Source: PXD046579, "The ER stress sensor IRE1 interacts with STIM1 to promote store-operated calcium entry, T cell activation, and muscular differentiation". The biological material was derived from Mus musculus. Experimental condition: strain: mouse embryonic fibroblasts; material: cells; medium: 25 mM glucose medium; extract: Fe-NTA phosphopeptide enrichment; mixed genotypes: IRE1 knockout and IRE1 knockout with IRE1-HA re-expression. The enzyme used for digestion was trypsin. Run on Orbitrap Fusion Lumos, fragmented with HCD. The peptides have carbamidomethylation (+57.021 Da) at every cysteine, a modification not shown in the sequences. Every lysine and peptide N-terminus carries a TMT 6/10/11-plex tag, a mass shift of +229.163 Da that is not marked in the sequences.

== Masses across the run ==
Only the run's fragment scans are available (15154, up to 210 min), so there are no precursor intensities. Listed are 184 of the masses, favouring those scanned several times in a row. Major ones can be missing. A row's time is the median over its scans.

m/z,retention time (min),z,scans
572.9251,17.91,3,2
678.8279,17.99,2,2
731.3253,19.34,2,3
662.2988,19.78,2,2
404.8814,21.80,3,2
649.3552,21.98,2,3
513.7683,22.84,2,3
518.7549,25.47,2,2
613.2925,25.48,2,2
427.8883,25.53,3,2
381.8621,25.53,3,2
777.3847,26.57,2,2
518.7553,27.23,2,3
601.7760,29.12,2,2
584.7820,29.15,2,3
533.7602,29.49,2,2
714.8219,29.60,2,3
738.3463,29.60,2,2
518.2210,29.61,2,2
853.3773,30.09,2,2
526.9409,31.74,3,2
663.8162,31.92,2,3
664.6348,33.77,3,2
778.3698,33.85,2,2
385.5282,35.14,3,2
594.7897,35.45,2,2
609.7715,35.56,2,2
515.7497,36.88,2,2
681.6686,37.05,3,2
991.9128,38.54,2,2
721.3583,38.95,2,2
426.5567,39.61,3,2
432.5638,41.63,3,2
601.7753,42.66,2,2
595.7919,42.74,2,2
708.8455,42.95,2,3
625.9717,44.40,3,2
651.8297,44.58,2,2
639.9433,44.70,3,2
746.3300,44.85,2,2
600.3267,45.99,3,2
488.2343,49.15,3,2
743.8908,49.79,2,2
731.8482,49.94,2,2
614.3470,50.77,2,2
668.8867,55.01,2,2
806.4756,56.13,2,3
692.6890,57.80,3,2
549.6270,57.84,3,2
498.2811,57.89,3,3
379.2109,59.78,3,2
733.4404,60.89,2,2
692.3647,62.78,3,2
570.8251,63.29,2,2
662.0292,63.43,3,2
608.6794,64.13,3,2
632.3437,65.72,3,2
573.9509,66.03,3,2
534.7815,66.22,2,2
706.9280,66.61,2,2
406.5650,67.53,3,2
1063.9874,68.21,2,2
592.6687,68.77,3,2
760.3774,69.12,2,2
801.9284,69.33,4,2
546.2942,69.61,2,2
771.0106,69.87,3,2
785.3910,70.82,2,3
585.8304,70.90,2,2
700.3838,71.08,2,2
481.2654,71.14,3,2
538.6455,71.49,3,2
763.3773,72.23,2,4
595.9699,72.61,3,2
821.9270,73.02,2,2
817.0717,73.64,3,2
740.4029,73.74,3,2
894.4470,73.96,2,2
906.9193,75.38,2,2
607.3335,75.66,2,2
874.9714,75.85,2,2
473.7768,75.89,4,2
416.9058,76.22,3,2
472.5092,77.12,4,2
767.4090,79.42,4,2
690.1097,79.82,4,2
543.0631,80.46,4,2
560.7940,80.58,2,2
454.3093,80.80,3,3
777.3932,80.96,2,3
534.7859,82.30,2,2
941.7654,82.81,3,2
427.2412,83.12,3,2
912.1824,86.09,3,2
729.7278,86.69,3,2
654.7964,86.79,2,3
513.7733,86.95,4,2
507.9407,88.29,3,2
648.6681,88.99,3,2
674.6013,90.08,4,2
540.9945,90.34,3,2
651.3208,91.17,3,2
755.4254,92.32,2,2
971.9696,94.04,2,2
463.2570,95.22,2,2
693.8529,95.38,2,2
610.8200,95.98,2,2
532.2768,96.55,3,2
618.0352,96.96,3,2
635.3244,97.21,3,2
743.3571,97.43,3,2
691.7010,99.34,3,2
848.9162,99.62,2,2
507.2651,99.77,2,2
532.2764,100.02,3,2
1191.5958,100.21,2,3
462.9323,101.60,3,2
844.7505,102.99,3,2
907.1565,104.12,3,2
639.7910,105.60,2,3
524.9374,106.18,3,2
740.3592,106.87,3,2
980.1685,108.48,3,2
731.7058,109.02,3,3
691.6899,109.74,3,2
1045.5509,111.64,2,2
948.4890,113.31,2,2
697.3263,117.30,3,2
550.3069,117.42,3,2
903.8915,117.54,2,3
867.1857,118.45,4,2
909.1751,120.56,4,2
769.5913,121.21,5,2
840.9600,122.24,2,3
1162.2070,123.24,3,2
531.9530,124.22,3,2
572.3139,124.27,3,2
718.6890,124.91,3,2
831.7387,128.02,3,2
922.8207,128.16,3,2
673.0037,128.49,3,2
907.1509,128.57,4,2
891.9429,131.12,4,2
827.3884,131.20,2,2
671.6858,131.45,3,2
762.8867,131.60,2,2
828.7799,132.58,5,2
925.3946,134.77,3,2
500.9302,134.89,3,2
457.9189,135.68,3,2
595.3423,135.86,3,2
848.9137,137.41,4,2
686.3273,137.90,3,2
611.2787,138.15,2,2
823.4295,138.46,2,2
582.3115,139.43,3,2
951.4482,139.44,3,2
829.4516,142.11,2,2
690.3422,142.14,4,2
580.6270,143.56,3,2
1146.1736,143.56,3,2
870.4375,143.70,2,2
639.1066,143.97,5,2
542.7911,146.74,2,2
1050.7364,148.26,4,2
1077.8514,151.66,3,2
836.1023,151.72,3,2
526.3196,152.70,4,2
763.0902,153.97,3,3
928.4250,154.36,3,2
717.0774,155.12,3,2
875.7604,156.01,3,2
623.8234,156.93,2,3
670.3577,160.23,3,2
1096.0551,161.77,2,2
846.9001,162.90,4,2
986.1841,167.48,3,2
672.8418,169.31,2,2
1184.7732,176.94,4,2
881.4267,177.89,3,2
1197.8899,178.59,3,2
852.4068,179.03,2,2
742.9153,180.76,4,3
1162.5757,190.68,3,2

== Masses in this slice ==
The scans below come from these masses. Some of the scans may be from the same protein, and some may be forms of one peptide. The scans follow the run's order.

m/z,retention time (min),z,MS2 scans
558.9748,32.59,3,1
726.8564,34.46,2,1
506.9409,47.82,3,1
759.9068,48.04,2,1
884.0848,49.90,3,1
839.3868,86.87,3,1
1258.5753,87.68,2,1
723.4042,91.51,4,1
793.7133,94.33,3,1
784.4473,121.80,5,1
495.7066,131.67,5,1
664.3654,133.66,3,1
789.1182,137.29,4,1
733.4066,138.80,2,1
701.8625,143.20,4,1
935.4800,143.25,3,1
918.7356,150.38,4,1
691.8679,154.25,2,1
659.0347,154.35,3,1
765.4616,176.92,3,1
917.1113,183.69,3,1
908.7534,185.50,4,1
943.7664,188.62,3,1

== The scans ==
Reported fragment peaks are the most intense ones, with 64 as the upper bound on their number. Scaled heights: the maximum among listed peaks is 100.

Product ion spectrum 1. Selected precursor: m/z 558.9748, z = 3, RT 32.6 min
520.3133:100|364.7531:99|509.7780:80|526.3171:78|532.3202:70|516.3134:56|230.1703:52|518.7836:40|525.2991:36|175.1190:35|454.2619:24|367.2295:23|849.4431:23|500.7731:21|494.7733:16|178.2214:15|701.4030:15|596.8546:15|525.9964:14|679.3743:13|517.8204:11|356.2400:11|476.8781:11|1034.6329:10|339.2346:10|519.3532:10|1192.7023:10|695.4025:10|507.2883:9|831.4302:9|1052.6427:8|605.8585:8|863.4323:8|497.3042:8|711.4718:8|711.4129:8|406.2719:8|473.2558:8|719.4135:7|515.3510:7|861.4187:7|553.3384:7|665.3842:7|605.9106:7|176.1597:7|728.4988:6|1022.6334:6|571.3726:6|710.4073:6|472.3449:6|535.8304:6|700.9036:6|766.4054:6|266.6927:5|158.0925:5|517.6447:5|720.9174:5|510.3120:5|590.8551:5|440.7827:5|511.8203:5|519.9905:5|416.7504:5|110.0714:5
Peak annotations: y1 (175.12) | y2++ (266.69) | y4 (728.50) | y4++ (364.75) | b1 (367.23) | b2 (454.26) | b3 (525.30) | b5 (679.37) | b6 (766.41) | y1-NH3 (158.09) | y2-NH3 (515.35) | y4-NH3 (711.47) | y4-NH3++ (356.24) | y5-H3PO4++ (406.27) | y8-H3PO4 (1052.64) | y10-H3PO4++ (605.86) | b3-H2O (507.29) | b7-H3PO4 (849.44) | a1 (339.23) | a3 (497.30) | parent-H3PO4+++ (526.32) | imm(H) (110.07) | intact tag (230.17)
Best candidate: HSAPGST[+79.9663]PVKR
Confidence in the match: 98%
Also possible: none close
Protein: DNA polymerase epsilon catalytic subunit A (Pole, Q9WVF7)

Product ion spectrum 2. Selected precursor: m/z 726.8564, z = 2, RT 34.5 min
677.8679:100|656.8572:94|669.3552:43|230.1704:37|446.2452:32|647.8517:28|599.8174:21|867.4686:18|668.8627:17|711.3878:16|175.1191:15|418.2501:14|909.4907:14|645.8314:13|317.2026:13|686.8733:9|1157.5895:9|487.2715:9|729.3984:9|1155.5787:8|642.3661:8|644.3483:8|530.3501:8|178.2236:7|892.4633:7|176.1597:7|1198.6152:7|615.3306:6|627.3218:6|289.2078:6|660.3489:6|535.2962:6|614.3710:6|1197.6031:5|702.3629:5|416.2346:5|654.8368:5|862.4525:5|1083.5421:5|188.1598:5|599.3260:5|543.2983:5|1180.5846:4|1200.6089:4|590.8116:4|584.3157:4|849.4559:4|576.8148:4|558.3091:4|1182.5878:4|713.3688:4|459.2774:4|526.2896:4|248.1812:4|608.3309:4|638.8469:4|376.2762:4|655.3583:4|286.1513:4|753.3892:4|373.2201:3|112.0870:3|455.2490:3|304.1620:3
Peak annotations: y1 (175.12) | y2 (304.16) | y5 (644.35) | b1 (317.20) | b2 (446.25) | b3 (543.30) | b4 (642.37) | y2-H2O (286.15) | y5-NH3 (627.32) | y6-H3PO4 (713.37) | y8-H3PO4 (909.49) | y8-H3PO4++ (455.25) | b5-H3PO4 (711.39) | b8-H3PO4++ (526.29) | b9-H3PO4++ (590.81) | a1 (289.21) | a2 (418.25) | a4 (614.37) | parent-H3PO4++ (677.87) | imm(R-NH3) (112.09) | intact tag (230.17)
Best candidate: SEPVS[+79.9663]PSRER
Confidence in the match: 95%
Also possible: none close
Protein: Myocyte-specific enhancer factor 2D (Mef2d, Q63943)

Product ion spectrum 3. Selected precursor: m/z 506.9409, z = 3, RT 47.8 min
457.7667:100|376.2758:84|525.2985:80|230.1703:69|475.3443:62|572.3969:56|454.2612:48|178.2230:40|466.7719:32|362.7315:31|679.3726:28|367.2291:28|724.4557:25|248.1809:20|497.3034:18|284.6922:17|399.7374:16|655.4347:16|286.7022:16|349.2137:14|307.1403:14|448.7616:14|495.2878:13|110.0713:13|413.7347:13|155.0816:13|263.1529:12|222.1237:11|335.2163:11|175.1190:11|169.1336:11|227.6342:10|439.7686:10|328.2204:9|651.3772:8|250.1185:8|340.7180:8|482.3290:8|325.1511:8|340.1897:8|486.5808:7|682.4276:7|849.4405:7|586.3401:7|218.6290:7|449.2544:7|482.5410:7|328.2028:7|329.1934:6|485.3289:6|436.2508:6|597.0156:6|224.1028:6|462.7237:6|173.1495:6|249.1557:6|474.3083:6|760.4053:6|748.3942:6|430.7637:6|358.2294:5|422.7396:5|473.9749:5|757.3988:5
Relative to scan 1, this peptide measures about 156.10 Da lighter. The peaks in common include that scan's b1, b2, b3 and b5. Shifted by that mass, divided by the ion's charge: that scan's y4 to 572.40 (y3 here), y4++ to 286.70 (y3++ here).
Peak annotations: y1 (376.28) | y2 (475.34) | y3 (572.40) | y3++ (286.70) | b1 (367.23) | b2 (454.26) | b2++ (227.63) | b3 (525.30) | b3++ (263.15) | b5 (679.37) | b5++ (340.19) | y4-H3PO4 (655.43) | y4-H3PO4++ (328.22) | b2-H2O (436.25) | b2-H2O++ (218.63) | b6-H2O (748.39) | b7-H3PO4 (849.44) | a3 (497.30) | a5 (651.38) | internal-PG (155.08) | imm(H) (110.07) | intact tag (230.17)
Best candidate: HSAPGST[+79.9663]PVK
Confidence in the match: 95%
Also possible: HSAPGS[+79.9663]TPVK [5%]
Positional isomers that this scan does not fully resolve.
Protein: DNA polymerase epsilon catalytic subunit A (Pole, Q9WVF7)

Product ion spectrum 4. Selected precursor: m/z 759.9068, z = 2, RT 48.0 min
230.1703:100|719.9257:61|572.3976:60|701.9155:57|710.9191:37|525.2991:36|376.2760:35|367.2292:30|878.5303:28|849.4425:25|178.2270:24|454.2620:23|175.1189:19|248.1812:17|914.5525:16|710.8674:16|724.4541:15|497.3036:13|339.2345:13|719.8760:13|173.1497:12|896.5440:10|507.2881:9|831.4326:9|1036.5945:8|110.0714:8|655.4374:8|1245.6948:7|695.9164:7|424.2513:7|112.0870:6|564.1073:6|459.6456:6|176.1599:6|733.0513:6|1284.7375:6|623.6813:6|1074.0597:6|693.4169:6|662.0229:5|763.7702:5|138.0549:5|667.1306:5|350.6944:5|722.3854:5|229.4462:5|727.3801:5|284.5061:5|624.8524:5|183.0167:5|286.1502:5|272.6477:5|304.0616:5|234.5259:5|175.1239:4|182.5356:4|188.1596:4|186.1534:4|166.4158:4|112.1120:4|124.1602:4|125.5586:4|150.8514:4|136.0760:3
The same neutral mass as scan 3, in a different charge state and at about the same time. The peaks in common include that scan's b1, b2, b3, y1 and y3.
Peak annotations: y1 (376.28) | y3 (572.40) | b1 (367.23) | b2 (454.26) | b3 (525.30) | y4-H3PO4 (655.44) | y7-H3PO4 (896.54) | b3-H2O (507.29) | b7-H3PO4 (849.44) | a1 (339.23) | a3 (497.30) | parent-H3PO4++ (710.92) | imm(H) (110.07) | intact tag (230.17)
Best candidate: HSAPGST[+79.9663]PVK
Confidence in the match: 90%
Also possible: HSAPGS[+79.9663]TPVK [5%]
Positional isomers that this scan does not fully resolve.
Protein: DNA polymerase epsilon catalytic subunit A (Pole, Q9WVF7)

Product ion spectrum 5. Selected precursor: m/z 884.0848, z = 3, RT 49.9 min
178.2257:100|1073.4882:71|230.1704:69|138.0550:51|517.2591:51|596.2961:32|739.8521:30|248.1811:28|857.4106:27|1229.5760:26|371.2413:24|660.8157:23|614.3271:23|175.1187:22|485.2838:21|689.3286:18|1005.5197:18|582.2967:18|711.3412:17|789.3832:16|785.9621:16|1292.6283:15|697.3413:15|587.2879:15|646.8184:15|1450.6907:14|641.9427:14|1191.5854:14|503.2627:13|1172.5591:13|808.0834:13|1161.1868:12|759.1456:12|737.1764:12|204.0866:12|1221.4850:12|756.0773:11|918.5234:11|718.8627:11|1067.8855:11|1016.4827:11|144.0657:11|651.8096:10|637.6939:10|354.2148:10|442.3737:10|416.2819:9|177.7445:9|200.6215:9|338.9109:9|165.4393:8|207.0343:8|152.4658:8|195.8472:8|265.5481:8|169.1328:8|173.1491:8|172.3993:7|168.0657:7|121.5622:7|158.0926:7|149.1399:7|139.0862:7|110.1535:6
Peak annotations: y1 (175.12) | y3 (371.24) | y4 (485.28) | y5 (614.33) | y7 (857.41) | y9 (1073.49) | y10 (1172.56) | y11 (1229.58) | b7++ (517.26) | b9 (1191.59) | b9++ (596.30) | b10++ (660.82) | b11++ (711.34) | b12++ (739.85) | b13++ (789.38) | y1-NH3 (158.09) | y3-NH3 (354.21) | b7-NH3 (1016.48) | b9-H2O++ (587.29) | b10-H2O++ (651.81) | intact tag (230.17)
Best candidate: SREQSSEASETGVSENEENPVR
Confidence in the match: 99%
Also possible: none close
Protein: Sister chromatid cohesion protein PDS5 homolog A (Pds5a, Q6A026)

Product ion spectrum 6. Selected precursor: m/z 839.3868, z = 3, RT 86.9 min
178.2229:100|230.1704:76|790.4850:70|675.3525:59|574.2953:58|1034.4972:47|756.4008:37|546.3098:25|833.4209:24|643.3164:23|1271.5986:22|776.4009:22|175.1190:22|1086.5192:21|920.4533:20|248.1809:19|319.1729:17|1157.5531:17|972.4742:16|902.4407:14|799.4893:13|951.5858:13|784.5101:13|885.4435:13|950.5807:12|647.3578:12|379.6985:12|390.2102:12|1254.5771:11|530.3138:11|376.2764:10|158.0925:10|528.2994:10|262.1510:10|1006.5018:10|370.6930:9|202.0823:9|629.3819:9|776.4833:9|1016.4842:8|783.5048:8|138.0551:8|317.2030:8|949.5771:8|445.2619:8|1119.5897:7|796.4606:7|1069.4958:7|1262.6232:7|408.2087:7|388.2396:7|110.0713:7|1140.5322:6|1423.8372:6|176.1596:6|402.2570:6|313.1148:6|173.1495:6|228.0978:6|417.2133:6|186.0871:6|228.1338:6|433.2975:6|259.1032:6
Peak annotations: y1 (175.12) | y2 (262.15) | y3 (319.17) | y4 (390.21) | y6 (574.30) | b1 (317.20) | b2 (388.24) | b3 (445.26) | b4 (546.31) | b5 (675.35) | b6 (776.40) | b7 (833.42) | b8 (920.45) | b9 (1034.50) | y1-NH3 (158.09) | y7-H3PO4 (643.32) | y8-H3PO4 (756.40) | y9-H3PO4 (885.44) | y10-H3PO4 (972.47) | y11-H3PO4 (1086.52) | y12-H3PO4 (1157.55) | y13-H3PO4 (1271.60) | b4-H2O (528.30) | b8-H2O (902.44) | b9-H2O (1016.48) | a5 (647.36) | a9 (1006.50) | internal-NA (186.09) | internal-SN (202.08) | internal-NI (228.13) | internal-GSN (259.10) | intact tag (230.17)
Best candidate: SAGTETGSNINANSELS[+79.9663]PSAGSR
Confidence in the match: 98%
Also possible: none close
Protein: Sister chromatid cohesion protein PDS5 homolog A (Pds5a, Q6A026)

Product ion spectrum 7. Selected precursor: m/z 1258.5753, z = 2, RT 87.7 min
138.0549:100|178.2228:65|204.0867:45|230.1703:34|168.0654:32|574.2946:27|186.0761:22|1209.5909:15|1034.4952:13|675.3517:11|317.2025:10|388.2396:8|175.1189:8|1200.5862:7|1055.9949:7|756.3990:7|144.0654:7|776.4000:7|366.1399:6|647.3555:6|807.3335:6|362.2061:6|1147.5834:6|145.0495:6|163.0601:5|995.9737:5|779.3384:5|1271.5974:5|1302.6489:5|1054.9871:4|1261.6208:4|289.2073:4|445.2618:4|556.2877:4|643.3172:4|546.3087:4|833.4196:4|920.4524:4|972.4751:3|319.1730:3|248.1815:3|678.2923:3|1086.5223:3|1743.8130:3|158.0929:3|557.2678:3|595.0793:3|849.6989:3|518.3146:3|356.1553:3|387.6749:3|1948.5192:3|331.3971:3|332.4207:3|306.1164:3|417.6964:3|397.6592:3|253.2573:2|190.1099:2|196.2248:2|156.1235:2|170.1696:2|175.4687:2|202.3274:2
Same neutral mass as scan 6, at another charge. Recurring here: that scan's b5, b6, b7, b8, b9, y1, y3 and y6.
Peak annotations: y1 (175.12) | y3 (319.17) | y6 (574.29) | b1 (317.20) | b2 (388.24) | b3 (445.26) | b4 (546.31) | b5 (675.35) | b6 (776.40) | b7 (833.42) | b8 (920.45) | b9 (1034.50) | b10 (1147.58) | b11 (1261.62) | y1-NH3 (158.09) | y6-H2O (556.29) | y6-NH3 (557.27) | y7-H3PO4 (643.32) | y8-H3PO4 (756.40) | y10-H3PO4 (972.48) | y11-H3PO4 (1086.52) | y13-H3PO4 (1271.60) | y18-H3PO4 (1743.81) | a1 (289.21) | a4 (518.31) | a5 (647.36) | parent-H3PO4++ (1209.59) | intact tag (230.17)
Best candidate: SAGTETGSNINANSELS[+79.9663]PSAGSR
Confidence in the match: 99%
Also possible: none close
Protein: Sister chromatid cohesion protein PDS5 homolog A (Pds5a, Q6A026)

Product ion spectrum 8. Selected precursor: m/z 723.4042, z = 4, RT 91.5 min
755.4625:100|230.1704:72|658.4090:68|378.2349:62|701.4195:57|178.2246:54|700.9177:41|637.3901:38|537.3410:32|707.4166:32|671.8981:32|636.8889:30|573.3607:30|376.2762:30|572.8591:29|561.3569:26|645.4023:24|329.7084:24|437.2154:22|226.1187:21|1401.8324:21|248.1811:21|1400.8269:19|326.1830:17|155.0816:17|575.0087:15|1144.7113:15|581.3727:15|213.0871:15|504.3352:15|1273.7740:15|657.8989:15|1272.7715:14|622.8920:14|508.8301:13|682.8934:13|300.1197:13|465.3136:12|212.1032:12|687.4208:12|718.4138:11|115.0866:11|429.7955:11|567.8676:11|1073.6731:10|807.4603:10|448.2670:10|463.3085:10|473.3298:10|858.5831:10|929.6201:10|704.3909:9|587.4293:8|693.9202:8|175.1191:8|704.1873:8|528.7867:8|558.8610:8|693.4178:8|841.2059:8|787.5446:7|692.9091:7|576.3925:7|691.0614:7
Peak annotations: y1 (376.28) | y2 (504.34) | y3 (561.36) | y4 (658.41) | y4++ (329.71) | y5 (755.46) | y5++ (378.23) | b1 (587.43) | b3 (787.54) | b4 (858.58) | b4++ (429.80) | b5 (929.62) | b5++ (465.31) | b6++ (508.83) | b7 (1073.67) | b7++ (537.34) | b8 (1144.71) | b8++ (572.86) | b9 (1272.77) | b9++ (636.89) | b10 (1400.83) | b10++ (700.92) | internal-PG (155.08) | internal-PGG (212.10) | internal-PD (213.09) | internal-QP (226.12) | internal-PDS (300.12) | internal-PGGPQ (437.22) | intact tag (230.17) | b8++ M+1 (573.36) | b9++ M+1 (637.39) | b10++ M+1 (701.42) | b9 M+1 (1273.77) | b10 M+1 (1401.83)
Best candidate: KSLAASGAQQPDSPGGPQPPGQK
Confidence in the match: 99%
Also possible: none close
Protein: Intracellular hyaluronan-binding protein 4 (Habp4, Q9JKS5)

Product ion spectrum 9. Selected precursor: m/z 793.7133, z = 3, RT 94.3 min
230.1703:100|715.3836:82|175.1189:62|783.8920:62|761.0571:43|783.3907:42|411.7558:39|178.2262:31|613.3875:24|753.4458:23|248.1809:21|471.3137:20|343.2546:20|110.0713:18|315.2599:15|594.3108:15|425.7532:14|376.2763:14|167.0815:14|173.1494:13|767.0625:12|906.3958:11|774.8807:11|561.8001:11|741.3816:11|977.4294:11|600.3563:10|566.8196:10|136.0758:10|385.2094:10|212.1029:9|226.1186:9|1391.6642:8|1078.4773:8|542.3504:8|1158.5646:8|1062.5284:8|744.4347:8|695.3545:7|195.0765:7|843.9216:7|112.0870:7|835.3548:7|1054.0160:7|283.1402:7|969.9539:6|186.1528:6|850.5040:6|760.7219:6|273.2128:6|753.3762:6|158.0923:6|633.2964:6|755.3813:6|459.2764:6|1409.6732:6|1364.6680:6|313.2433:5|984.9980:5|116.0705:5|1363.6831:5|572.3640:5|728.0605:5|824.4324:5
Peak annotations: y1 (175.12) | y6 (633.30) | y8 (835.35) | y9 (906.40) | y10 (977.43) | y11 (1078.48) | b1 (343.25) | b2 (471.31) | b3 (542.35) | b4 (613.39) | y1-NH3 (158.09) | y21-H3PO4++ (969.95) | b6-H3PO4 (753.45) | b7-H3PO4 (850.50) | a1 (315.26) | parent-H3PO4+++ (761.06) | internal-PAN (283.14) | imm(R-NH3) (112.09) | intact tag (230.17)
Best candidate: IQAAAS[+79.9663]PPANATAASDTNAGDR
Confidence in the match: 99%
Also possible: none close
Protein: Glycogen synthase kinase-3 beta (Gsk3b, Q9WV60)

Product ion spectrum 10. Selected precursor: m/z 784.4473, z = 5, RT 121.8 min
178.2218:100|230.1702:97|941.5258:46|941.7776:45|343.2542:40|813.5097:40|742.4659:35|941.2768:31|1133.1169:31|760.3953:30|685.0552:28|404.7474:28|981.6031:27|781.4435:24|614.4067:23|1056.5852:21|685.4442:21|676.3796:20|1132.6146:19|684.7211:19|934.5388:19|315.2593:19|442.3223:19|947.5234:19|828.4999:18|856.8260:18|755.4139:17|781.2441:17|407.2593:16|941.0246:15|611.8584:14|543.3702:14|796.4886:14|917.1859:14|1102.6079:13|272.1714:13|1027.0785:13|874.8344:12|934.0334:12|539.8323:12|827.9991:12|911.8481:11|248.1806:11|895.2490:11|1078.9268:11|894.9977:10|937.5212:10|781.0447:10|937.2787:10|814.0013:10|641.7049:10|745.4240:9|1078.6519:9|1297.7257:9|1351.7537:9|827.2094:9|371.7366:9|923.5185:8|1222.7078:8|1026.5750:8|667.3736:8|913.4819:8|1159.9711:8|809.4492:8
Peak annotations: y2 (272.17) | y5++ (407.26) | y7 (981.60) | y8 (1078.65) | y8++ (539.83) | y10 (1222.71) | y10++ (611.86) | y11 (1351.75) | y11++ (676.38) | y14+++ (641.70) | y15++ (1026.58) | y15+++ (684.72) | y17++ (1132.61) | y17+++ (755.41) | y19+++ (917.19) | b1 (343.25) | b2 (442.32) | b3 (543.37) | b4 (614.41) | b5 (685.44) | b6 (742.47) | b7 (813.51) | b9 (1056.59) | b11 (1297.73) | b12++ (828.00) | b14++ (934.03) | b21+++ (947.52) | y5-NH3 (796.49) | y11-H2O++ (667.37) | a1 (315.26) | parent-NH3^5 (781.04) | internal-PDEKVD (913.48) | intact tag (230.17) | y15+++ M+1 (685.06) | parent-NH3^5 M+1 (781.24) | parent-NH3^5 M+2 (781.44) | b12++ M+1 (828.50) | b14++ M+1 (934.54) | y15++ M+1 (1027.08) | y17++ M+1 (1133.12)
Best candidate: IVTAAGAENIQKPDEKVDESGPPAPSKPR
Confidence in the match: 99%
Also possible: none close
Protein: Sister chromatid cohesion protein PDS5 homolog A (Pds5a, Q6A026)

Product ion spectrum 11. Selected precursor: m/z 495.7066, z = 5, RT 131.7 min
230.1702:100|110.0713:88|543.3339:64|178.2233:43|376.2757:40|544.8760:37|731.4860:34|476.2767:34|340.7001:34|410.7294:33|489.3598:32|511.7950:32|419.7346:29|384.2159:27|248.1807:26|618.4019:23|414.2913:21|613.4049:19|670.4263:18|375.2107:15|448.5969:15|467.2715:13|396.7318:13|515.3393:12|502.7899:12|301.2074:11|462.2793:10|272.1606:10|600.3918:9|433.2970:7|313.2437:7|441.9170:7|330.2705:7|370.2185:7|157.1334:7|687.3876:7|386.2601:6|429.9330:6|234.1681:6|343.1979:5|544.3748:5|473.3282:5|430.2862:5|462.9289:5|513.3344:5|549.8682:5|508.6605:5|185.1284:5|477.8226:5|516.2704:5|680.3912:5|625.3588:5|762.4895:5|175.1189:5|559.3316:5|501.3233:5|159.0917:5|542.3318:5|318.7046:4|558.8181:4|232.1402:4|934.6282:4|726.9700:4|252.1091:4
Peak annotations: y1 (376.28) | y2 (489.36) | y3 (618.40) | y4 (731.49) | y5++ (544.88) | y6++ (613.40) | y7++ (670.43) | y8++ (726.97) | y9++ (762.49) | y9+++ (508.66) | b1 (301.21) | b2 (414.29) | b3 (543.33) | b4 (680.39) | b4++ (340.70) | b5++ (384.22) | b6++ (419.73) | b7++ (476.28) | b8++ (511.80) | b10++ (625.36) | b11+++ (462.93) | y3-H2O (600.39) | b5-H2O++ (375.21) | b6-H2O++ (410.73) | b7-H2O++ (467.27) | b8-H2O++ (502.79) | b9-H2O++ (559.33) | a3 (515.34) | internal-AL-CO (157.13) | internal-AL (185.13) | internal-NH (252.11) | internal-SAL (272.16) | internal-SALA (343.20) | imm(H) (110.07) | intact tag (230.17)
Best candidate: ALEHSALAINHKLEIK
Confidence in the match: 99%
Also possible: none close
Protein: CTP synthase 1 (Ctps1, P70698)

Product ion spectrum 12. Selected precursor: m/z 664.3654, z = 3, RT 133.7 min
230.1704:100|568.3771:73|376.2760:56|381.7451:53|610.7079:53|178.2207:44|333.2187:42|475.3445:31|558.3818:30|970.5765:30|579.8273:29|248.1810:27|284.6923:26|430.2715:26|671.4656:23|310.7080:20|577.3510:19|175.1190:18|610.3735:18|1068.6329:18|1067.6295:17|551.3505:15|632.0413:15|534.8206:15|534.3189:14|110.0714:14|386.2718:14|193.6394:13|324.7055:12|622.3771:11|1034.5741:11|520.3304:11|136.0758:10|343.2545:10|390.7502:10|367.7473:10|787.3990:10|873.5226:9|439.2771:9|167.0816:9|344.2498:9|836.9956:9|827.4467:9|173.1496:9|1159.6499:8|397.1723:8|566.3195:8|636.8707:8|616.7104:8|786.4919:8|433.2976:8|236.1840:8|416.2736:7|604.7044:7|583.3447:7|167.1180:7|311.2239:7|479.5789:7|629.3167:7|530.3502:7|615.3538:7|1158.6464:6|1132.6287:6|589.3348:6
Peak annotations: y1 (376.28) | y2 (475.34) | y3 (622.38) | y7 (1034.57) | y8++ (566.32) | b1 (386.27) | b1++ (193.64) | y3-CH4SO (558.38) | y4-CH4SO (671.47) | y5-CH4SO (786.49) | y6-CH4SO (873.52) | y7-CH4SO (970.58) | y8-CH4SO (1067.63) | y8-CH4SO++ (534.32) | b3-H3PO4 (568.38) | b3-H3PO4++ (284.69) | b4-H3PO4++ (333.22) | b5-H3PO4++ (381.75) | b6-H3PO4++ (430.27) | b9-H3PO4 (1158.65) | b9-H3PO4++ (579.83) | internal-PPSD (397.17) | intact tag (230.17) | y8-CH4SO++ M+1 (534.82) | y8-CH4SO M+1 (1068.63) | b9-H3PO4 M+1 (1159.65)
Best candidate: RIS[+79.9663]PPPPSDLM[+15.9949]VK
Confidence in the match: 99%
Also possible: none close
Protein: Centrosomal P4.1-associated protein (Cpap, Q569L8)

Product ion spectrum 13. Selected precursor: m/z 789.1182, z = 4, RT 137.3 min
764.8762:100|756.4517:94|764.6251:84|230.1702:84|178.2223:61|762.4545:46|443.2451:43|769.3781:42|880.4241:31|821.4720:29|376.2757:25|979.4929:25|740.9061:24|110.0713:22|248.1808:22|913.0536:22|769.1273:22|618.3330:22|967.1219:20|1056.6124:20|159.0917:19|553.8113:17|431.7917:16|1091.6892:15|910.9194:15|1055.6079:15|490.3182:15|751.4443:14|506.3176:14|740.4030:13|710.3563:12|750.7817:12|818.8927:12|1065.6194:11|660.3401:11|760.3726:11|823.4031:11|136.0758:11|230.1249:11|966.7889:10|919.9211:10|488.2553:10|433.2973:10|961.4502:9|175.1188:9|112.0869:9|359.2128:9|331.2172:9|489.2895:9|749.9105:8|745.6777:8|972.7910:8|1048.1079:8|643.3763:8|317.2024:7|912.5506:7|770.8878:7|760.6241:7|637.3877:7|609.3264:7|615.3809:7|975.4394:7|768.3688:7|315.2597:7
Peak annotations: y1 (376.28) | y2 (433.30) | y3 (490.32) | y4 (637.39) | y6 (821.47) | y7++ (489.29) | y8++ (553.81) | y9++ (618.33) | b1 (359.21) | b2 (488.26) | b4 (660.34) | b5 (823.40) | b6 (880.42) | b7 (979.49) | b12++ (818.89) | y9-H2O++ (609.33) | y11-H3PO4++ (710.36) | b14-H3PO4++ (910.92) | b15-H3PO4++ (975.44) | a1 (331.22) | parent-H3PO4++++ (764.63) | imm(R-NH3) (112.09) | imm(Y) (136.08) | imm(W) (159.09) | intact tag (230.17) | parent-H3PO4++++ M+1 (764.88)
Best candidate: EEATYGVWAERDS[+79.9663]DEERPSFGGK
Confidence in the match: 99%
Also possible: none close
Protein: Tuftelin-interacting protein 11 (Tfip11, Q9ERA6)

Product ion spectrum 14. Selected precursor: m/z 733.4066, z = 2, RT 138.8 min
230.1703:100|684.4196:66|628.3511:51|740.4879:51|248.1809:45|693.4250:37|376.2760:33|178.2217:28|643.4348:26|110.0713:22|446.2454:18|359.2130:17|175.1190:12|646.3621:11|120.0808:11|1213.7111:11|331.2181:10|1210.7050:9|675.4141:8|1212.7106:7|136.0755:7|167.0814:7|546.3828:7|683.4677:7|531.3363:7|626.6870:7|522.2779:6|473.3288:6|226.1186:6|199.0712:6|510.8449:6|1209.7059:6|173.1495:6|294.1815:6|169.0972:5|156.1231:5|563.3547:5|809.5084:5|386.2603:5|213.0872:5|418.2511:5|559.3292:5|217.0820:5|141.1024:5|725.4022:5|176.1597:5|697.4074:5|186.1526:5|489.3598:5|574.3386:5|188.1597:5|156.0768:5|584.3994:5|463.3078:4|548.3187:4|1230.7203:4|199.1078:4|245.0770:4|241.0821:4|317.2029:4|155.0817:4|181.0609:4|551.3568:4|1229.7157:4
Peak annotations: y1 (376.28) | y2 (489.36) | y3 (546.38) | y4 (643.43) | y5 (740.49) | b1 (359.21) | b2 (446.25) | b3 (559.33) | y6-H3PO4 (809.51) | b4-H3PO4 (628.35) | b5-H3PO4 (725.40) | a1 (331.22) | a2 (418.25) | a3 (531.34) | parent-H3PO4++ (684.42) | intact tag (230.17)
Best candidate: ESLS[+79.9663]PPGLK
Confidence in the match: 99%
Also possible: none close
Protein: Centrosomal P4.1-associated protein (Cpap, Q569L8)

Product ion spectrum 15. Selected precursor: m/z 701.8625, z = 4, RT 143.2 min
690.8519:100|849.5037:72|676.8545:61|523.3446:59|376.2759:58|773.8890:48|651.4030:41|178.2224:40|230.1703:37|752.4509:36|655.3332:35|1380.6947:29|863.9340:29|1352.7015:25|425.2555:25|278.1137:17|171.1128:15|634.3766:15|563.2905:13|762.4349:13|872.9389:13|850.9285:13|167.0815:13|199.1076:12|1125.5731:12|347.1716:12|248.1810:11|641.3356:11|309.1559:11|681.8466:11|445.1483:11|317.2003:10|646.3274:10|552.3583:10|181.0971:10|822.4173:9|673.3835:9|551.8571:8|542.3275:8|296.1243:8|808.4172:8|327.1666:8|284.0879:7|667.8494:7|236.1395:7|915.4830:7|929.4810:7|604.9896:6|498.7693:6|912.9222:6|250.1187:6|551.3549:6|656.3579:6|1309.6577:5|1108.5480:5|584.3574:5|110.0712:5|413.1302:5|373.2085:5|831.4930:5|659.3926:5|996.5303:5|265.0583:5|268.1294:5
Peak annotations: y1 (376.28) | y2 (523.34) | y3 (651.40) | y4 (752.45) | y5 (849.50) | y5++ (425.26) | b4 (673.38) | b7 (996.53) | b7++ (498.77) | b8 (1125.57) | b8++ (563.29) | b10 (1309.66) | b10++ (655.33) | b11 (1380.69) | b11++ (690.85) | y3-NH3 (634.38) | y5-H2O (831.49) | b4-NH3 (656.36) | b8-NH3 (1108.55) | b10-H2O++ (646.33) | b11-H2O++ (681.85) | b13-H3PO4++ (773.89) | b14-H3PO4++ (822.42) | b15-H3PO4++ (872.94) | b15-H2O++ (912.92) | b16-H3PO4++ (929.48) | a11 (1352.70) | internal-PT-CO (171.11) | internal-PT-H2O (181.10) | internal-PT (199.11) | internal-PS[+79.9663] (265.06) | internal-PTQ-H2O (309.16) | internal-PTQ (327.17) | intact tag (230.17)
Best candidate: EASRPPEEPSAPS[+79.9663]PTLPTQFK
Confidence in the match: 98%
Also possible: none close
Protein: Negative elongation factor A (Nelfa, Q8BG30)

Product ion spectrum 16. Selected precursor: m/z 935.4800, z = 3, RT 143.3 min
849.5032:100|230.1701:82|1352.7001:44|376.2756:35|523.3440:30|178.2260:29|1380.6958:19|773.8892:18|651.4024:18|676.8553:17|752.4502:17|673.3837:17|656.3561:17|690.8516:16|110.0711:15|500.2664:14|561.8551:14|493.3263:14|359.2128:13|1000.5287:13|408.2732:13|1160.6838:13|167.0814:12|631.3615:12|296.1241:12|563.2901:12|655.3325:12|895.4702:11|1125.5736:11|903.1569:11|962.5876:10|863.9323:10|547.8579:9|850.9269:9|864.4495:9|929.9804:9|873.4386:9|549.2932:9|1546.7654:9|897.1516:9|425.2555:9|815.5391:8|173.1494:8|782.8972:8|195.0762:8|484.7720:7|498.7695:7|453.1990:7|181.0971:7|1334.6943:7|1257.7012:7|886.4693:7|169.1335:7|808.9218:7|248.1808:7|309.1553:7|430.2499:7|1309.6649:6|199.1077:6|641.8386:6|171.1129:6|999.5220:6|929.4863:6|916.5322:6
The same neutral mass as scan 15, at another charge and at about the same time. Recurring here: that scan's b11, b11++, y1, y2, y3, y4, y5 and y5++.
Peak annotations: y1 (376.28) | y2 (523.34) | y3 (651.40) | y4 (752.45) | y5 (849.50) | y5++ (425.26) | y6 (962.59) | y8 (1160.68) | b1 (359.21) | b2 (430.25) | b4 (673.38) | b7++ (498.77) | b8 (1125.57) | b8++ (563.29) | b10 (1309.66) | b10++ (655.33) | b11 (1380.70) | b11++ (690.85) | y12-H2O++ (782.90) | b4-NH3 (656.36) | b13-H3PO4 (1546.77) | b13-H3PO4++ (773.89) | a11 (1352.70) | internal-PT-CO (171.11) | internal-PT-H2O (181.10) | internal-PT (199.11) | internal-PPEE (453.20) | intact tag (230.17)
Best candidate: EASRPPEEPSAPS[+79.9663]PTLPTQFK
Confidence in the match: 99%
Also possible: none close
Protein: Negative elongation factor A (Nelfa, Q8BG30)

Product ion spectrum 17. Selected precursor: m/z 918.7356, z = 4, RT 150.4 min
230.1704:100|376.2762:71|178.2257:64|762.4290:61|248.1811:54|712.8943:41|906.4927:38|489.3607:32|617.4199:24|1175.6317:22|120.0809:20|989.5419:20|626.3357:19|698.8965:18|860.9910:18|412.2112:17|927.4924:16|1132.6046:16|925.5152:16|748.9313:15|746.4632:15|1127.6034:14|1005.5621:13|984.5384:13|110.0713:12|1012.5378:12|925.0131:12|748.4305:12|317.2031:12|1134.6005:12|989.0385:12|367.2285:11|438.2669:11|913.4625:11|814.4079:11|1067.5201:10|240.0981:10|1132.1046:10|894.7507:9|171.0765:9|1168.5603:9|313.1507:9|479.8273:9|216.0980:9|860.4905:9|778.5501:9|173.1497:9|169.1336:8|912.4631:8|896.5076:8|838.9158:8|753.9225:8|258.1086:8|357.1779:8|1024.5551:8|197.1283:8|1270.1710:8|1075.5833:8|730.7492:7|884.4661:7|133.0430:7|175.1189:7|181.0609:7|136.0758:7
Peak annotations: y1 (376.28) | y2 (489.36) | y3 (617.42) | y4 (746.46) | y5 (906.49) | y6 (1005.56) | y7 (1134.60) | y13++ (912.46) | b1 (367.23) | b2 (438.27) | b7 (1067.52) | b8++ (712.89) | b9++ (762.43) | b11++ (860.49) | b12++ (925.01) | b13++ (989.04) | b14++ (1024.56) | b16++ (1132.10) | b9-NH3++ (753.92) | internal-VEQ (357.18) | imm(H) (110.07) | imm(F) (120.08) | imm(C(cam)) (133.04) | intact tag (230.17) | b11++ M+1 (860.99) | b12++ M+1 (925.52) | b13++ M+1 (989.54) | b16++ M+1 (1132.60)
Best candidate: HAIEEEEKVPVEQATNFQEVCEQIK
Confidence in the match: 99%
Also possible: none close
Protein: DNA polymerase epsilon catalytic subunit A (Pole, Q9WVF7)

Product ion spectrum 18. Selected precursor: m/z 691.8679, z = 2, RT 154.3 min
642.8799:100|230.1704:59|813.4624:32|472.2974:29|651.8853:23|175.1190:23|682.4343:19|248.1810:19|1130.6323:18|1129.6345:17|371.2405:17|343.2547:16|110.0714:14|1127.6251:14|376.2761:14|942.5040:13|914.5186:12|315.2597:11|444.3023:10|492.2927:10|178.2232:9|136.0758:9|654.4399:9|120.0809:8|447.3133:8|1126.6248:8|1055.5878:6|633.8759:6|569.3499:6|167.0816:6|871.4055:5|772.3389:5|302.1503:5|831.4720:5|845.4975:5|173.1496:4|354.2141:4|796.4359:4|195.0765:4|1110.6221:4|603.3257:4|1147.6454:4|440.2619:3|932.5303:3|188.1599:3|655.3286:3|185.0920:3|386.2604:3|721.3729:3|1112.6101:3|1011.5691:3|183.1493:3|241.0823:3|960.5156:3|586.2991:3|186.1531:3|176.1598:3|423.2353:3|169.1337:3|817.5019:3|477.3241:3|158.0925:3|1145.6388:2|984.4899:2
Peak annotations: y1 (175.12) | y3 (371.24) | b1 (343.25) | b2 (472.30) | b3 (569.35) | b4 (682.43) | b5 (845.50) | y1-NH3 (158.09) | y3-NH3 (354.21) | y4-H3PO4 (440.26) | y5-H3PO4 (603.33) | y7-H3PO4 (813.46) | y8-H3PO4 (942.50) | b6-H3PO4 (914.52) | b7-H3PO4 (1011.57) | a1 (315.26) | a2 (444.30) | a4 (654.44) | a5 (817.50) | parent-H3PO4++ (642.88) | imm(Y) (136.08) | intact tag (230.17)
Best candidate: LEPLYS[+79.9663]PVR
Confidence in the match: 99%
Also possible: none close
Protein: Tuftelin-interacting protein 11 (Tfip11, Q9ERA6)

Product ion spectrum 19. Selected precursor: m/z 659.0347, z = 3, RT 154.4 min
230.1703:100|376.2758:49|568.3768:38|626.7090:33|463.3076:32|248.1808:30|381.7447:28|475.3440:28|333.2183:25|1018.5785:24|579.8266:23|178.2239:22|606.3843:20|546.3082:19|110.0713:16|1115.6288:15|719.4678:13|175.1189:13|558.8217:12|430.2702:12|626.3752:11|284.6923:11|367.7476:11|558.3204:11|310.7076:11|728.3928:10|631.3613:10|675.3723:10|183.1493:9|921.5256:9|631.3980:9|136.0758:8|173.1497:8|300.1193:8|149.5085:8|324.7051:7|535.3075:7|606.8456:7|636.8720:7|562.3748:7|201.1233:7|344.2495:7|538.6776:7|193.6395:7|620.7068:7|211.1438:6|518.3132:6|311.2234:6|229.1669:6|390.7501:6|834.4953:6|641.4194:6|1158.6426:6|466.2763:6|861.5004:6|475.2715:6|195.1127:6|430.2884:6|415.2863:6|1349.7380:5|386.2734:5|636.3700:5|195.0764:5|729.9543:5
Relative to scan 12, the neutral mass is about 15.99 Da lighter. The peaks in common include that scan's b1, b1++, y1 and y2. Shifted by that mass, divided by the ion's charge: that scan's y3 to 606.38, y7 to 1018.58, y8++ to 558.32.
Peak annotations: y1 (376.28) | y2 (475.34) | y3 (606.38) | y4 (719.47) | y5 (834.50) | y6 (921.53) | y7 (1018.58) | y8 (1115.63) | y8++ (558.32) | y9++ (606.85) | b1 (386.27) | b1++ (193.64) | b3-H3PO4 (568.38) | b3-H3PO4++ (284.69) | b4-H3PO4++ (333.22) | b5-H3PO4++ (381.74) | b6-H3PO4++ (430.27) | b9-H3PO4 (1158.64) | b9-H3PO4++ (579.83) | b10-H3PO4++ (636.37) | parent-H3PO4+++ (626.38) | internal-PP (195.11) | internal-PSD (300.12) | intact tag (230.17) | y8++ M+1 (558.82) | b10-H3PO4++ M+1 (636.87)
Best candidate: RIS[+79.9663]PPPPSDLMVK
Confidence in the match: 99%
Also possible: none close
Protein: Centrosomal P4.1-associated protein (Cpap, Q569L8)

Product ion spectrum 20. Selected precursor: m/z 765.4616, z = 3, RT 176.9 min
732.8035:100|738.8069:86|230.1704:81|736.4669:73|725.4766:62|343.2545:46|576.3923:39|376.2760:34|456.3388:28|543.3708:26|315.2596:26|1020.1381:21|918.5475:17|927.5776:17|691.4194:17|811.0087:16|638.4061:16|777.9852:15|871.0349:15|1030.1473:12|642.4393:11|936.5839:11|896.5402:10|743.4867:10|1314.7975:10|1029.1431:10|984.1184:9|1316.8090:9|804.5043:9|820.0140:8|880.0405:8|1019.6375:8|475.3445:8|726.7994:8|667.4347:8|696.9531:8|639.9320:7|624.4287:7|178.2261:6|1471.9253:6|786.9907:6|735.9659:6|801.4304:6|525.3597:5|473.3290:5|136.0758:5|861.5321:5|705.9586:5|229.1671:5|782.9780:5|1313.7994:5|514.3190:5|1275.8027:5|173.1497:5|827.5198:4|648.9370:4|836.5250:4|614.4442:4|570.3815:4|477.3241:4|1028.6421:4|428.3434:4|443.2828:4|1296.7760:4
Peak annotations: y1 (376.28) | y2 (475.34) | y3 (576.39) | y4 (691.42) | y5 (804.50) | y6 (918.55) | y7 (1275.80) | y7++ (638.41) | y9 (1471.93) | y9++ (736.47) | b1 (343.25) | b2 (456.34) | b3 (543.37) | b4 (642.44) | y10-H3PO4++ (777.99) | y11-H3PO4++ (827.52) | y12-H3PO4++ (871.03) | y13-H3PO4++ (927.58) | b3-H2O (525.36) | b4-H2O (624.43) | b5-H3PO4 (725.48) | b8-H3PO4++ (639.93) | b9-H3PO4++ (696.95) | b11-H3PO4++ (811.01) | b12-H3PO4++ (861.53) | a1 (315.26) | a2 (428.34) | a4 (614.44) | parent-H3PO4+++ (732.80) | internal-PVKNID (896.54) | intact tag (230.17)
Best candidate: IISVT[+79.9663]PVKNIDTVK
Confidence in the match: 99%
Also possible: none close
Protein: Sister chromatid cohesion protein PDS5 homolog A (Pds5a, Q6A026)

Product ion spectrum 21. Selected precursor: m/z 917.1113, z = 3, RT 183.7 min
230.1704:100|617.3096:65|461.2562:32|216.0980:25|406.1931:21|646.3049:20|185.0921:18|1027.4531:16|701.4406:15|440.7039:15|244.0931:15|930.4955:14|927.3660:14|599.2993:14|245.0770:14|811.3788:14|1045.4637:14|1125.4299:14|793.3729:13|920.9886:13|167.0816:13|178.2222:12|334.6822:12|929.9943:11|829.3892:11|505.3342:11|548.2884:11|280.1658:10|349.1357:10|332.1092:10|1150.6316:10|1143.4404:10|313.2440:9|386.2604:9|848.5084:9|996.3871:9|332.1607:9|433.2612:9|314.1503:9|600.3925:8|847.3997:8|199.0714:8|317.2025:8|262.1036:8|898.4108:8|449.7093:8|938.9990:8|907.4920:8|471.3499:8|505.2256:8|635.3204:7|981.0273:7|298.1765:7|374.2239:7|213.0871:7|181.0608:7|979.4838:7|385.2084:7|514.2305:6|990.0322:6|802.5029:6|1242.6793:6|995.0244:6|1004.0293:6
Peak annotations: y2 (262.10) | y3 (349.14) | y6 (646.30) | y7 (793.37) | y8 (1150.63) | b1 (317.20) | b2 (374.22) | b3 (461.26) | b4 (548.29) | b7 (927.37) | b9 (1143.44) | y2-H2O (244.09) | y2-NH3 (245.08) | y3-NH3 (332.11) | b5-H3PO4 (617.31) | b7-H3PO4 (829.39) | b8-H2O (996.39) | b9-H3PO4 (1045.46) | b9-H2O (1125.43) | b14-H3PO4++ (929.99) | a3 (433.26) | internal-PSI-H2O (280.17) | internal-PSI (298.18) | internal-FPS-H2O (314.15) | internal-FPS (332.16) | internal-PSIS (385.21) | internal-ELK (600.39) | internal-TELK (701.44) | intact tag (230.17) | b14-H3PO4++ M+1 (930.50)
Best candidate: SGSSS[+79.9663]PDSEITELKFPSISQD
Confidence in the match: 90%
Also possible: none close
Protein: CTP synthase 1 (Ctps1, P70698)

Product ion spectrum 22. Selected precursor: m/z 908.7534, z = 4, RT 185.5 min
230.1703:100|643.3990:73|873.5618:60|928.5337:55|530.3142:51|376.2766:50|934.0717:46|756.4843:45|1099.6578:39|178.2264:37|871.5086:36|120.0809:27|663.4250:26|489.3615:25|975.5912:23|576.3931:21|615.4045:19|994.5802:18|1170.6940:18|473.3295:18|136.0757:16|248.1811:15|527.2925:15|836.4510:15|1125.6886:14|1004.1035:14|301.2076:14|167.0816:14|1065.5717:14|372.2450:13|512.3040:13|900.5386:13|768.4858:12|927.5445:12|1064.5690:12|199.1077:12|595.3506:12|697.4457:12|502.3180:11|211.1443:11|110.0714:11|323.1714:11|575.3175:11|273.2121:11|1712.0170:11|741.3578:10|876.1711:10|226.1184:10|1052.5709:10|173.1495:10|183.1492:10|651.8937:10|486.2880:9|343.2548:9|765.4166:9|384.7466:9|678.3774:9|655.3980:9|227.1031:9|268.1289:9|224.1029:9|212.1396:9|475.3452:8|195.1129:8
Peak annotations: y1 (376.28) | y2 (489.36) | y3 (576.39) | y4 (663.43) | y6 (873.56) | y8 (1099.66) | y9 (1170.69) | y13++ (934.07) | b1 (301.21) | b2 (372.25) | b4 (530.31) | b5 (643.40) | b6 (756.48) | b8 (927.54) | y14-H3PO4++ (975.59) | b4-H2O (512.30) | a1 (273.21) | a4 (502.32) | a5 (615.40) | internal-PL-CO (183.15) | internal-PP (195.11) | internal-PE-CO (199.11) | internal-PL (211.14) | internal-PQ (226.12) | internal-PE (227.10) | internal-PPQ (323.17) | internal-KAPE (655.40) | internal-PEIK (697.45) | internal-PEIKA (768.49) | imm(F) (120.08) | intact tag (230.17)
Best candidate: AAGTLLNGPPQFSTT[+79.9663]PEIKAPEPLSSLK
Confidence in the match: 90%
Also possible: AAGTLLNGPPQFS[+79.9663]TTPEIKAPEPLSSLK [5%]
Positional isomers that this scan does not fully resolve.
Protein: CCR4-NOT transcription complex subunit 3 (Cnot3, Q8K0V4)

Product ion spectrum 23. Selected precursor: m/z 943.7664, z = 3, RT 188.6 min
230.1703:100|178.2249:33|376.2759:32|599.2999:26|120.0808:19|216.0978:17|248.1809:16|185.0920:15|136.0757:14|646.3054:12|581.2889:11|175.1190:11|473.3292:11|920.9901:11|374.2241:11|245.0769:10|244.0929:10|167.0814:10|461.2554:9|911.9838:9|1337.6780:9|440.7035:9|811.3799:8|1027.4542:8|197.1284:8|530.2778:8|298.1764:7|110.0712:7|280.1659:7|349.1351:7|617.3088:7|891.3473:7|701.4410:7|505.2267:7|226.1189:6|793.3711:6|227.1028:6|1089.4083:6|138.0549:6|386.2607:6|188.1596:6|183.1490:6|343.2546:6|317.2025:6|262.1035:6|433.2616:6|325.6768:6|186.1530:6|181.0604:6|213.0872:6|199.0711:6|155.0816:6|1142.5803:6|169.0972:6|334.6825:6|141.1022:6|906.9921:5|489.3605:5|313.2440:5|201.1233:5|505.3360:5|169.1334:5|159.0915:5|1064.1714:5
Peak annotations: y2 (262.10) | y3 (349.14) | y6 (646.31) | y7 (793.37) | b1 (317.20) | b2 (374.22) | b3 (461.26) | y2-H2O (244.09) | y2-NH3 (245.08) | b4-H2O (530.28) | b5-H3PO4 (617.31) | a3 (433.26) | imm(F) (120.08) | intact tag (230.17)
Best candidate: SGSSS[+79.9663]PDS[+79.9663]EITELKFPSISQD
Confidence in the match: 40%
Also possible: SGSS[+79.9663]SPDS[+79.9663]EITELKFPSISQD [20%]; SGSSS[+79.9663]PDSEIT[+79.9663]ELKFPSISQD [15%]; SGSS[+79.9663]SPDSEIT[+79.9663]ELKFPSISQD [5%]
Positional isomers that this scan does not fully resolve.
Protein: CTP synthase 1 (Ctps1, P70698), if the peptide is right

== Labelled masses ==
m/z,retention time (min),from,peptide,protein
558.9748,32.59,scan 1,HSAPGST[+79.9663]PVKR,Pole
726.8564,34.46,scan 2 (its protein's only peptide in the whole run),SEPVS[+79.9663]PSRER,Mef2d (rests on one peptide)
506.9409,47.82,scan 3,HSAPGST[+79.9663]PVK (site uncertain),Pole
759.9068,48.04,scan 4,HSAPGST[+79.9663]PVK (site uncertain),Pole
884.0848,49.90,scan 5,SREQSSEASETGVSENEENPVR,Pds5a
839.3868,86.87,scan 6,SAGTETGSNINANSELS[+79.9663]PSAGSR,Pds5a
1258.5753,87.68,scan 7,SAGTETGSNINANSELS[+79.9663]PSAGSR,Pds5a
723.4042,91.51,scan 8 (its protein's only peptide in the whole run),KSLAASGAQQPDSPGGPQPPGQK,Habp4 (rests on one peptide)
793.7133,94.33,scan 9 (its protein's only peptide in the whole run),IQAAAS[+79.9663]PPANATAASDTNAGDR,Gsk3b (rests on one peptide)
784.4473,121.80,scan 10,IVTAAGAENIQKPDEKVDESGPPAPSKPR,Pds5a
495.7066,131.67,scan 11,ALEHSALAINHKLEIK,Ctps1
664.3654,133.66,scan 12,RIS[+79.9663]PPPPSDLM[+15.9949]VK,Cpap
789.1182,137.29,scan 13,EEATYGVWAERDS[+79.9663]DEERPSFGGK,Tfip11
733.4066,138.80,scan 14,ESLS[+79.9663]PPGLK,Cpap
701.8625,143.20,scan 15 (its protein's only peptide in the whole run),EASRPPEEPSAPS[+79.9663]PTLPTQFK,Nelfa (rests on one peptide)
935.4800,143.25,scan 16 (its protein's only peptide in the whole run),EASRPPEEPSAPS[+79.9663]PTLPTQFK,Nelfa (rests on one peptide)
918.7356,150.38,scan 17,HAIEEEEKVPVEQATNFQEVCEQIK,Pole
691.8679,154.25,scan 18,LEPLYS[+79.9663]PVR,Tfip11
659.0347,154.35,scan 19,RIS[+79.9663]PPPPSDLMVK,Cpap
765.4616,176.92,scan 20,IISVT[+79.9663]PVKNIDTVK,Pds5a
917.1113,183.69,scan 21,SGSSS[+79.9663]PDSEITELKFPSISQD,Ctps1
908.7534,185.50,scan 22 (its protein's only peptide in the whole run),AAGTLLNGPPQFSTT[+79.9663]PEIKAPEPLSSLK (site uncertain),Cnot3 (rests on one peptide)
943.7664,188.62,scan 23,SGSSS[+79.9663]PDS[+79.9663]EITELKFPSISQD (only a guess),"Ctps1, if the peptide is right"

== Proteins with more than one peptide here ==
- Scans 1, 3, 4 and 17: 3 peptides of DNA polymerase epsilon catalytic subunit A (Pole, Q9WVF7). These scans cover residues 580-604 and 2014-2024 of its 2283 residues.
- Scans 5, 6, 7, 10 and 20: 4 peptides of Sister chromatid cohesion protein PDS5 homolog A (Pds5a, Q6A026). These scans cover residues 1158-1216 and 1239-1267 of its 1332 residues.
- Scans 11 and 21: 2 peptides of CTP synthase 1 (Ctps1, P70698). These scans cover residues 320-335 and 571-591 of its 591 residues. Scan 23 may belong here too.
- Scans 12, 14 and 19: 2 peptides of Centrosomal P4.1-associated protein (Cpap, Q569L8). These scans cover residues 454-462 and 848-860 of its 1344 residues.
- Scans 13 and 18: 2 peptides of Tuftelin-interacting protein 11 (Tfip11, Q9ERA6). These scans cover residues 48-70 and 564-572 of its 838 residues.